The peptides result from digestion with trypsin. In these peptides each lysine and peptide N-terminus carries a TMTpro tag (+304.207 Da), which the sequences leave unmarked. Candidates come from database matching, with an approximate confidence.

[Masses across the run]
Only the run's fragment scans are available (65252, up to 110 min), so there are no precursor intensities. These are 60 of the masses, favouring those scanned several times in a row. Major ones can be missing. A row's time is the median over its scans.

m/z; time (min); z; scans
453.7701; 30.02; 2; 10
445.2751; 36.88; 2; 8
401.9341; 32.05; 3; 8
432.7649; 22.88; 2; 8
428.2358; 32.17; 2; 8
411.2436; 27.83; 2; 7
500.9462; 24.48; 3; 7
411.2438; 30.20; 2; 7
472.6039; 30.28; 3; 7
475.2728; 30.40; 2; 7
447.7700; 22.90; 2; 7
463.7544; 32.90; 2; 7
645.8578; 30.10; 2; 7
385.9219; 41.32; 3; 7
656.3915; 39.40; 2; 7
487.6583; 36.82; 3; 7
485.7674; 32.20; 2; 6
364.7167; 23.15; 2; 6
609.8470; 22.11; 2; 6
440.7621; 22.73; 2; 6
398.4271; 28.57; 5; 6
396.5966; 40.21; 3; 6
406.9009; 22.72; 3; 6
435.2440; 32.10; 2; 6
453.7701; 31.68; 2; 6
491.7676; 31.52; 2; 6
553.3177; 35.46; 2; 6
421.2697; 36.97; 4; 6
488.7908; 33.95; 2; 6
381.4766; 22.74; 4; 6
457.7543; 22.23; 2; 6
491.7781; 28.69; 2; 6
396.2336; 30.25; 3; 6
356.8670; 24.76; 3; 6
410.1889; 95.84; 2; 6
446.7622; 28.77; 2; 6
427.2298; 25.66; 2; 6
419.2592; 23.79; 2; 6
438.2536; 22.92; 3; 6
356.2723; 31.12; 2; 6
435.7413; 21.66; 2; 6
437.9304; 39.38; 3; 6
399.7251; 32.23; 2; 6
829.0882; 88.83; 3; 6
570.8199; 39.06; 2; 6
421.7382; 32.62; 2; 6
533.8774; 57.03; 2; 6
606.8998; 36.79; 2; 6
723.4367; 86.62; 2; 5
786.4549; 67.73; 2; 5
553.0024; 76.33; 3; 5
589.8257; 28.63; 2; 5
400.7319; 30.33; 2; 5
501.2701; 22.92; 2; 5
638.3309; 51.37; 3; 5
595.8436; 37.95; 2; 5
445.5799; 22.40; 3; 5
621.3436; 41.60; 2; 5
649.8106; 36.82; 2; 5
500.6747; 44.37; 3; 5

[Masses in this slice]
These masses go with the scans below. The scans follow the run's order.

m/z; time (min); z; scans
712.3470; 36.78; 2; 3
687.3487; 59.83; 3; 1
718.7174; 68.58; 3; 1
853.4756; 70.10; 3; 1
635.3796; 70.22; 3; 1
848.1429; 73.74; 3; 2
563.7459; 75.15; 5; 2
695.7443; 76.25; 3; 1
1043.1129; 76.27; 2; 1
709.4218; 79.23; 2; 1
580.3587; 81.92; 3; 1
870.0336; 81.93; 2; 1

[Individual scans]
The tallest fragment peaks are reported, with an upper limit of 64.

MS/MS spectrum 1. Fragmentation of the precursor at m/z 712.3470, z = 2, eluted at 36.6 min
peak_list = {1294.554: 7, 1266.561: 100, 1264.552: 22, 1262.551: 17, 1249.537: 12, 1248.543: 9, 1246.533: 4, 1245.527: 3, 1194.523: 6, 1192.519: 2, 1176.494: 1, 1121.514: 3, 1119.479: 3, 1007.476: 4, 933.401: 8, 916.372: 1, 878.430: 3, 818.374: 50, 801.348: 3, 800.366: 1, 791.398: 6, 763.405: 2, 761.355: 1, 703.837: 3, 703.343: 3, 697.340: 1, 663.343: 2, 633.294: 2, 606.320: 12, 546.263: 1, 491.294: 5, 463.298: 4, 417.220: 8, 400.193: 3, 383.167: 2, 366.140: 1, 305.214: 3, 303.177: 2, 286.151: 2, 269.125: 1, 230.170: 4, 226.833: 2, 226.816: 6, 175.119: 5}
Fragment matches: 175.119 [y1]; 303.177 [y2]; 417.220 [y3]; 546.263 [y4]; 633.294 [y5]; 761.355 [y6]; 818.374 [y7]; 933.401 [y8]; 491.294 [b1]; 606.320 [b2]; 663.343 [b3]; 791.398 [b4]; 878.430 [b5]; 1007.476 [b6]; 1121.514 [b7]; 286.151 [y2-NH3]; 400.193 [y3-NH3]; 800.366 [y7-H2O]; 801.348 [y7-NH3]; 916.372 [y8-NH3]; 463.298 [a1]; 763.405 [a4]; 703.343 [precursor-H2O²⁺]; 703.837 [precursor-NH3²⁺]; 305.214 [intact tag]
Top hit: WDGQSENQR
Conf.: 99%
Alternatives: n/a

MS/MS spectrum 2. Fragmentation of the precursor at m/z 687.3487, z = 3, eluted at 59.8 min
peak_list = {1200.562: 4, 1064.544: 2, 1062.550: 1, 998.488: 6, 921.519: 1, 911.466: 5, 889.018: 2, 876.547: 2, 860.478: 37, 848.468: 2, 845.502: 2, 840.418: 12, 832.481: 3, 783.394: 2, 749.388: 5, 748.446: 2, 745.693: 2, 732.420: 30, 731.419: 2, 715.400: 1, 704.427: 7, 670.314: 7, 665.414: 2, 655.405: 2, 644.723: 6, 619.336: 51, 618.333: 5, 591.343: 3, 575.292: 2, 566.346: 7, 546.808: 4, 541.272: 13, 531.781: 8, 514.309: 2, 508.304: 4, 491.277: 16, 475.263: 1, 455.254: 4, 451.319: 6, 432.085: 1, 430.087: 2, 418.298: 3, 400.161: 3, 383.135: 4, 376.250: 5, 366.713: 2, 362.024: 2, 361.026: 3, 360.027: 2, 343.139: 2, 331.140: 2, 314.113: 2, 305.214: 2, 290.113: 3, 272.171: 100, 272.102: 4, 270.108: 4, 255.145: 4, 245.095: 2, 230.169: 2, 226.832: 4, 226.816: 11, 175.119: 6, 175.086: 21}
Fragment matches: 175.119 [y1]; 272.171 [y2]; 541.272 [y5]; 670.314 [y6]; 783.394 [y7]; 840.418 [y8]; 998.488 [y10]; 1200.562 [y11]; 376.250 [b1]; 491.277 [b2]; 619.336 [b3]; 732.420 [b4]; 860.478 [b5]; 1062.550 [b6]; 255.145 [y2-NH3]; 715.400 [b4-NH3]; 591.343 [a3]; 704.427 [a4]; 832.481 [a5]; 270.108 [int. PGD]; 272.102 [int. W[+15.9949]S-H2O]; 290.113 [int. W[+15.9949]S]; 331.140 [int. QW[+15.9949]]; 305.214 [intact tag]
Top hit: ADQIQW[+15.9949]SAGIEPGDPR
Conf.: 90%
Alternatives: n/a

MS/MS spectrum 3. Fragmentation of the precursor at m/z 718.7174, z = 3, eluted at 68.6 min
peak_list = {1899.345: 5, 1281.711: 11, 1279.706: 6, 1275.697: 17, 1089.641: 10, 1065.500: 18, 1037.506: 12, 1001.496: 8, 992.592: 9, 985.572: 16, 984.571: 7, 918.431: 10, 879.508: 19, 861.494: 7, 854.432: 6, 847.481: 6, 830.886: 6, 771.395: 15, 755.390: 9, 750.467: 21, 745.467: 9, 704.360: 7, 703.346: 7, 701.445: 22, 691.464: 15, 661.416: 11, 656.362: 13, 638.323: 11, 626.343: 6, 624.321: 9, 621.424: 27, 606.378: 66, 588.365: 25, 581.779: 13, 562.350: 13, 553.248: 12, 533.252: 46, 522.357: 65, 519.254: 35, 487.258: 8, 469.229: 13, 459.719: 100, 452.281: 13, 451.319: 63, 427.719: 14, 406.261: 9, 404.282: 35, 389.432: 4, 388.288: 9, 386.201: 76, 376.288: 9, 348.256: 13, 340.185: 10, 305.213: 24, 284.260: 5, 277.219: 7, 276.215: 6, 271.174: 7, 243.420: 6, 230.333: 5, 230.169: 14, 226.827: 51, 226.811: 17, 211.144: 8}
Fragment matches: 451.319 [y1]; 522.357 [y2]; 621.424 [y3]; 750.467 [y4]; 879.508 [y5]; 992.592 [y6]; 1089.641 [y7]; 404.282 [b1]; 271.174 [b2²⁺]; 656.362 [b3]; 771.395 [b4]; 386.201 [b4²⁺]; 918.431 [b5]; 459.719 [b5²⁺]; 1065.500 [b6]; 533.252 [b6²⁺]; 581.779 [b7²⁺]; 638.323 [b8²⁺]; 861.494 [y5-H2O]; 854.432 [b5-CH4SO]; 1001.496 [b6-CH4SO]; 376.288 [a1]; 1037.506 [a6]; 211.144 [int. PL]; 340.185 [int. PLE]; 469.229 [int. PLEE]; 487.258 [int. FPLE]; 305.213 [intact tag]
Top hit: VHDDM[+15.9949]FPLEEVAK
Conf.: 99%
Alternatives: n/a

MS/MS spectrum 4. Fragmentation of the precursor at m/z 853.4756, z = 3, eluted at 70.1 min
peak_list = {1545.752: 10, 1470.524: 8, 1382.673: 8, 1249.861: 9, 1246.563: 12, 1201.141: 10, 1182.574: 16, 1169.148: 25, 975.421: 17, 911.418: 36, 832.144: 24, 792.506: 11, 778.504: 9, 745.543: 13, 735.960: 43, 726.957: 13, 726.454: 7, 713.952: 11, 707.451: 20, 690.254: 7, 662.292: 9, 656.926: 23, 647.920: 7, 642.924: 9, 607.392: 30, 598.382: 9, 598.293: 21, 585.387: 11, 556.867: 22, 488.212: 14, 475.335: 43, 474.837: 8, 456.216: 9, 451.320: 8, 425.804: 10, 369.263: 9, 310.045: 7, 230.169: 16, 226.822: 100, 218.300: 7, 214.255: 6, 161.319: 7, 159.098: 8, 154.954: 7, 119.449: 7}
Fragment matches: 662.292 [y5]; 975.421 [y8]; 488.212 [y8²⁺]; 1246.563 [y11]; 369.263 [b1²⁺]; 425.804 [b2²⁺]; 475.335 [b3²⁺]; 556.867 [b4²⁺]; 607.392 [b5²⁺]; 656.926 [b6²⁺]; 707.451 [b7²⁺]; 735.960 [b8²⁺]; 792.506 [b9²⁺]; 598.293 [y5-CH4SO]; 911.418 [y8-CH4SO]; 456.216 [y8-CH4SO²⁺]; 1182.574 [y11-CH4SO]; 1545.752 [y14-CH4SO]; 598.382 [b5-H2O²⁺]; 647.920 [b6-H2O²⁺]; 726.957 [b8-H2O²⁺]; 832.144 [precursor-CH4SO³⁺]
Top hit: KLVYTVTGLPTDNPEM[+15.9949]R
Conf.: 99%
Alternatives: n/a

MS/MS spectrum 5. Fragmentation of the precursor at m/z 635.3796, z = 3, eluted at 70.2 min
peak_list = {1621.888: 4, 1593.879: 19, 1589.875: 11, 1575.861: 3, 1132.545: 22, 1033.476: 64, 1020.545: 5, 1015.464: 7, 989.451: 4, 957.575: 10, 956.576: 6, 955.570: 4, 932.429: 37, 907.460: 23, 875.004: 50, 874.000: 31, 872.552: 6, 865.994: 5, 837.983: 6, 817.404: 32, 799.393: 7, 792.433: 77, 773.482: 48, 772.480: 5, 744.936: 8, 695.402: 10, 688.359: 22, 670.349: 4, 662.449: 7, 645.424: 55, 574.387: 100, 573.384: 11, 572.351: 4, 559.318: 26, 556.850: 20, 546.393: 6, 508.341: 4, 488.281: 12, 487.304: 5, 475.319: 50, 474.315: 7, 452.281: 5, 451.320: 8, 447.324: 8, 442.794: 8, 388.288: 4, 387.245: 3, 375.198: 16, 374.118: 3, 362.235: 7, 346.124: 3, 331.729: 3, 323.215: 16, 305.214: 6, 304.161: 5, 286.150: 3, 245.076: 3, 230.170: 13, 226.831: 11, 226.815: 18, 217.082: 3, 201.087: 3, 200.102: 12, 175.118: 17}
Fragment matches: 175.118 [y1]; 572.351 [y5]; 792.433 [y7]; 907.460 [y8]; 1020.545 [y9]; 452.281 [b1]; 442.794 [b2²⁺]; 556.850 [b4²⁺]; 695.402 [b7²⁺]; 744.936 [b8²⁺]; 286.150 [y2-NH3]; 305.214 [intact tag]
Top hit: FKIN[+0.9840]GYGVLQR
Conf.: 99%
Alternatives: n/a

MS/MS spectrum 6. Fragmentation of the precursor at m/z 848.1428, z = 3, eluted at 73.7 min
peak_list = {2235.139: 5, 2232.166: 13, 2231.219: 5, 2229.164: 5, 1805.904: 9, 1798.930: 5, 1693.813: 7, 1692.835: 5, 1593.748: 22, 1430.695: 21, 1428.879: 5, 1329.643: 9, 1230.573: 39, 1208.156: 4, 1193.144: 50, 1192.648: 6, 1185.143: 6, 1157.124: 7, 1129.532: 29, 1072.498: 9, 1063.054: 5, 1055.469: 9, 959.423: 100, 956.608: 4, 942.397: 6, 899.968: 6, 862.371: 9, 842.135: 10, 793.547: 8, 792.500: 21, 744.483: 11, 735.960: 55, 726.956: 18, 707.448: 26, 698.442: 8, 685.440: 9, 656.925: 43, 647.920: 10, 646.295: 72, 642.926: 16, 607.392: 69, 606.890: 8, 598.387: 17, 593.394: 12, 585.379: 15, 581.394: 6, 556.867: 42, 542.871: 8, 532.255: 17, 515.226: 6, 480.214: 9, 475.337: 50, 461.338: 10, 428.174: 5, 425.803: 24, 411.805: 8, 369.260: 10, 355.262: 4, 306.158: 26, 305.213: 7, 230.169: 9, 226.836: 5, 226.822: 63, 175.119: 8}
Compared with scan 4, the neutral mass is about 16.00 Da lighter. Recurring here: that scan's b2²⁺, b3²⁺, b4²⁺, b5²⁺, b6²⁺, b7²⁺, b8²⁺ and b9²⁺. Moved by the same mass, divided by the ion's charge: scan 4's y5 to 646.295, y8 to 959.423, y8²⁺ to 480.214, y11 to 1230.573.
Fragment matches: 175.119 [y1]; 306.158 [y2]; 532.255 [y4]; 646.295 [y5]; 862.371 [y7]; 959.423 [y8]; 480.214 [y8²⁺]; 1072.498 [y9]; 1129.532 [y10]; 1230.573 [y11]; 1329.643 [y12]; 1430.695 [y13]; 1593.748 [y14]; 1692.835 [y15]; 1805.904 [y16]; 369.260 [b1²⁺]; 425.803 [b2²⁺]; 475.337 [b3²⁺]; 556.867 [b4²⁺]; 607.392 [b5²⁺]; 656.925 [b6²⁺]; 707.448 [b7²⁺]; 735.960 [b8²⁺]; 792.500 [b9²⁺]; 515.226 [y4-NH3]; 942.397 [y8-NH3]; 1055.469 [y9-NH3]; 598.387 [b5-H2O²⁺]; 647.920 [b6-H2O²⁺]; 698.442 [b7-H2O²⁺]; 726.956 [b8-H2O²⁺]; 842.135 [precursor-H2O³⁺]; 428.174 [int. PTDN]; 305.213 [intact tag]
Top hit: KLVYTVTGLPTDNPEMR
Conf.: 99%
Alternatives: n/a

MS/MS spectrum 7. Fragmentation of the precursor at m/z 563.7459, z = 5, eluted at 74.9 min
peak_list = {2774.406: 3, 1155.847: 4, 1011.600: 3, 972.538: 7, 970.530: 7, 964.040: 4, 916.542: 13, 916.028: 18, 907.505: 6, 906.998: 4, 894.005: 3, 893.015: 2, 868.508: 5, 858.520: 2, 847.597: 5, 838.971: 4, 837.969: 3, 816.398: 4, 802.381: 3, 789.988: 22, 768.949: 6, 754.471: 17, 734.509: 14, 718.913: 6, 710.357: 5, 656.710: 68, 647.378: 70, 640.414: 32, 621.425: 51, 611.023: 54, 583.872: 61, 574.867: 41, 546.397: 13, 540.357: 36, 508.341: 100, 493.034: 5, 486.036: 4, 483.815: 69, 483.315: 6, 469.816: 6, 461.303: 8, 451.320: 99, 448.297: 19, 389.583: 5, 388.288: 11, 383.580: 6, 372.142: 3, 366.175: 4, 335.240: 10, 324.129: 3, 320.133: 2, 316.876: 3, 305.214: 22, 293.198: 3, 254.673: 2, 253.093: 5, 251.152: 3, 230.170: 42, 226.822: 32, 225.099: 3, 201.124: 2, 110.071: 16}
Fragment matches: 451.320 [y1]; 508.341 [y2]; 254.673 [y2²⁺]; 621.425 [y3]; 734.509 [y4]; 847.597 [y5]; 718.913 [y10²⁺]; 868.508 [y13²⁺]; 448.297 [b3²⁺]; 483.815 [b4²⁺]; 540.357 [b5²⁺]; 583.872 [b6²⁺]; 640.414 [b7²⁺]; 754.471 [b9²⁺]; 789.988 [b10²⁺]; 858.520 [b11²⁺]; 916.028 [b12²⁺]; 611.023 [b12³⁺]; 656.710 [b13³⁺]; 916.542 [y14-NH3²⁺]; 574.867 [b6-H2O²⁺]; 201.124 [int. IS]; 225.099 [int. HD-CO]; 251.152 [int. HL]; 253.093 [int. HD]; 324.129 [int. AHD]; 366.175 [int. DHL]; 110.071 [immonium H]; 305.214 [intact tag]
Top hit: KGTAISLVEAHDHLLLGK
Conf.: 99%
Alternatives: n/a

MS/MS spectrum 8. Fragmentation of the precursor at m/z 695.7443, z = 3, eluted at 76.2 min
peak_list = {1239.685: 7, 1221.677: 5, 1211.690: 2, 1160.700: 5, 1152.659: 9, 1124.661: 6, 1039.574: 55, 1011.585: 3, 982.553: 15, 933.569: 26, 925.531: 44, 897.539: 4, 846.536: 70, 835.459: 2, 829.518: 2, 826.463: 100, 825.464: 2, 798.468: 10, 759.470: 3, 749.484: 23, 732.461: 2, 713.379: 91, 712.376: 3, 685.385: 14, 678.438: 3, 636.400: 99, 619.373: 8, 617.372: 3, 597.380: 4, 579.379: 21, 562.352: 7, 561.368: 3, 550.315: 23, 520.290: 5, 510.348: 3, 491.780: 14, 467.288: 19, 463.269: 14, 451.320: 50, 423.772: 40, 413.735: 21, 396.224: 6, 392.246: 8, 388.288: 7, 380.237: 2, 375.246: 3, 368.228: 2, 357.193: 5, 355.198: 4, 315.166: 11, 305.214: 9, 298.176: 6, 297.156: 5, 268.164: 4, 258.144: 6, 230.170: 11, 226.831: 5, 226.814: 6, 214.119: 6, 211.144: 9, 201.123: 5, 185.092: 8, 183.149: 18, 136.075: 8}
Fragment matches: 451.320 [y1]; 579.379 [y2]; 636.400 [y3]; 749.484 [y4]; 375.246 [y4²⁺]; 846.536 [y5]; 423.772 [y5²⁺]; 933.569 [y6]; 467.288 [y6²⁺]; 1160.700 [y9]; 392.246 [b1]; 550.315 [b3]; 713.379 [b4]; 826.463 [b5]; 925.531 [b6]; 982.553 [b7]; 1039.574 [b8]; 1152.659 [b9]; 1239.685 [b10]; 561.368 [y2-H2O]; 562.352 [y2-NH3]; 619.373 [y3-NH3]; 732.461 [y4-NH3]; 1221.677 [b10-H2O]; 685.385 [a4]; 798.468 [a5]; 897.539 [a6]; 1011.585 [a8]; 1124.661 [a9]; 1211.690 [a10]; 183.149 [int. PL-CO]; 185.092 [int. SP]; 201.123 [int. IS]; 211.144 [int. PL]; 214.119 [int. VGG]; 258.144 [int. GIS]; 268.164 [int. PLG]; 298.176 [int. ISP]; 315.166 [int. GGIS]; 355.198 [int. GISP]; 396.224 [int. PLGQ]; 136.075 [immonium Y]; 305.214 [intact tag]
Top hit: STGYLVGGISPLGQK
Conf.: 99%
Alternatives: n/a

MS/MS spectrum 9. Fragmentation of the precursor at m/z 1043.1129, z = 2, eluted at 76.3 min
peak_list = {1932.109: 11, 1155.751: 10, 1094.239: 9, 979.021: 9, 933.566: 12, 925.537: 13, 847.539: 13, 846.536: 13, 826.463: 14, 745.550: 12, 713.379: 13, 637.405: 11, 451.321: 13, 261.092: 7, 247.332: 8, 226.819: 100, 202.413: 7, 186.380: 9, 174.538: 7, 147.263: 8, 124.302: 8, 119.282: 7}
The same neutral mass as scan 8, in a different charge state and at about the same time. Recurring here: scan 8's b4, b5, b6, y1, y5 and y6.
Fragment matches: 451.321 [y1]; 846.536 [y5]; 933.566 [y6]; 713.379 [b4]; 826.463 [b5]; 925.537 [b6]; 847.539 [y5 M+1]
Top hit: STGYLVGGISPLGQK
Conf.: 90%
Alternatives: n/a

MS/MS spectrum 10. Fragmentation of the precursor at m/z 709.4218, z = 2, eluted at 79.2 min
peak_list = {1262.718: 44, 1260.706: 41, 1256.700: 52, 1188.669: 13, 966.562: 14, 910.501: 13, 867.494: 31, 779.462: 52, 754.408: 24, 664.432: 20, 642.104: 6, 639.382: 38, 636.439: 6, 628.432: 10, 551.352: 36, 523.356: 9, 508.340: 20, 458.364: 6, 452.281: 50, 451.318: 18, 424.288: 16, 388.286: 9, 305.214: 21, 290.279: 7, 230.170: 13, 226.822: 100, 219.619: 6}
Fragment matches: 451.318 [y1]; 508.340 [y2]; 639.382 [y3]; 754.408 [y4]; 867.494 [y5]; 966.562 [y6]; 452.281 [b1]; 551.352 [b2]; 664.432 [b3]; 779.462 [b4]; 910.501 [b5]; 424.288 [a1]; 523.356 [a2]; 636.439 [a3]; 305.214 [intact tag]
Top hit: FVLDMGK
Conf.: 99%
Alternatives: n/a

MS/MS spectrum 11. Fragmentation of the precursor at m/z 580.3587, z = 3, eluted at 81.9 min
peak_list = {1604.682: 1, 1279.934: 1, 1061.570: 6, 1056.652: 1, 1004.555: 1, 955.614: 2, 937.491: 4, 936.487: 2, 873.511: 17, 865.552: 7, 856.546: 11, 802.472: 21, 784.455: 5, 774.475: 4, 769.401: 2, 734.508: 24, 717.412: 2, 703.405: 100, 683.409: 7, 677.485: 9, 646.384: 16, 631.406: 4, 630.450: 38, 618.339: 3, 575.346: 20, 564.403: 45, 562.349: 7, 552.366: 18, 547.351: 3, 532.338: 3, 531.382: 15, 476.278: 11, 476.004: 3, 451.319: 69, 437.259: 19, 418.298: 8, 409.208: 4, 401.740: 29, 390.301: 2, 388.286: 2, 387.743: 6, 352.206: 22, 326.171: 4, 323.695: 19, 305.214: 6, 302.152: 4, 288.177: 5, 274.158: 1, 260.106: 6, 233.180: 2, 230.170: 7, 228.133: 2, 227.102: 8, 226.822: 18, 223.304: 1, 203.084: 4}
Fragment matches: 451.319 [y1]; 552.366 [y2]; 683.409 [y3]; 784.455 [y4]; 418.298 [b1]; 531.382 [b2]; 630.450 [b3]; 856.546 [b5]; 955.614 [b6]; 1056.652 [b7]; 390.301 [a1]; 326.171 [int. VPE]; 305.214 [intact tag]
Top hit: ILVPEVTMTK
Conf.: 99%
Alternatives: n/a
Looks chimeric with: GNVAGVAMGLIK, charge 3, m/z 580.02; its peaks: 476.278 [b2]; 564.403 [y2]; 575.346 [b3]; 646.384 [b4]; 677.485 [y3]; 703.405 [b5]; 734.508 [y4]; 802.472 [b6]; 865.552 [y5]; 873.511 [b7]; 1004.555 [b8]; 1061.570 [b9]

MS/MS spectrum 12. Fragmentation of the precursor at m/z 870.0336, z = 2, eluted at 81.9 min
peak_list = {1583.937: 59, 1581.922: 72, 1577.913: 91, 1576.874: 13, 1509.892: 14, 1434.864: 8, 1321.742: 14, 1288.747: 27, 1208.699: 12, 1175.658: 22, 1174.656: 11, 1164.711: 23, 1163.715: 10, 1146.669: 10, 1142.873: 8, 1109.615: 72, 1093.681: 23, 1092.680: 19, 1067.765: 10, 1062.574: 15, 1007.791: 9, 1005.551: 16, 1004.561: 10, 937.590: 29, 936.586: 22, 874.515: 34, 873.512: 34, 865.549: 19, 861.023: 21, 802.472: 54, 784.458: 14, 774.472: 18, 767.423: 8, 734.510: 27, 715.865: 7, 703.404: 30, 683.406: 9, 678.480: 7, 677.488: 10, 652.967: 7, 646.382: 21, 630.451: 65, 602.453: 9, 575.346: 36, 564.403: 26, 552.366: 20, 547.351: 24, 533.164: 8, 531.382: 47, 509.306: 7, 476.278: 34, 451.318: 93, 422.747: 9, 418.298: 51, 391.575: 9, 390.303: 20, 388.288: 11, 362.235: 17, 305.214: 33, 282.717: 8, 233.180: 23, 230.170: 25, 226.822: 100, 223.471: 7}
Same neutral mass as scan 11, in a different charge state and at about the same time. Shared peaks include that scan's b1, b2, b3, y1, y2, y3 and y4.
Fragment matches: 451.318 [y1]; 552.366 [y2]; 683.406 [y3]; 784.458 [y4]; 1109.615 [y7]; 1208.699 [y8]; 418.298 [b1]; 531.382 [b2]; 630.451 [b3]; 1288.747 [b9]; 767.423 [y4-NH3]; 390.303 [a1]; 602.453 [a3]; 861.023 [precursor-H2O²⁺]; 305.214 [intact tag]
Top hit: ILVPEVTMTK
Conf.: 95%
Alternatives: n/a
Looks chimeric with: GNVAGVAMGLIK, charge 2, m/z 869.53; its peaks: 476.278 [b2]; 564.403 [y2]; 575.346 [b3]; 646.382 [b4]; 677.488 [y3]; 703.404 [b5]; 734.510 [y4]; 802.472 [b6]; 865.549 [y5]; 873.512 [b7]; 936.586 [y6]; 1092.680 [y8]; 1163.715 [y9]; 1174.656 [b10]

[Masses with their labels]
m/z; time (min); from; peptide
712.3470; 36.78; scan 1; WDGQSENQR
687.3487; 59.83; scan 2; ADQIQW[+15.9949]SAGIEPGDPR
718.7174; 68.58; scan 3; VHDDM[+15.9949]FPLEEVAK
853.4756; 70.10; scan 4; KLVYTVTGLPTDNPEM[+15.9949]R
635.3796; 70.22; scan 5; FKIN[+0.9840]GYGVLQR
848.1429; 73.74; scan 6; KLVYTVTGLPTDNPEMR
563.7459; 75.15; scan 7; KGTAISLVEAHDHLLLGK
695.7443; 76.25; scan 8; STGYLVGGISPLGQK
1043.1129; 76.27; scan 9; STGYLVGGISPLGQK
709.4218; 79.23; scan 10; FVLDMGK
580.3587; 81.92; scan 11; ILVPEVTMTK
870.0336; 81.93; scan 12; ILVPEVTMTK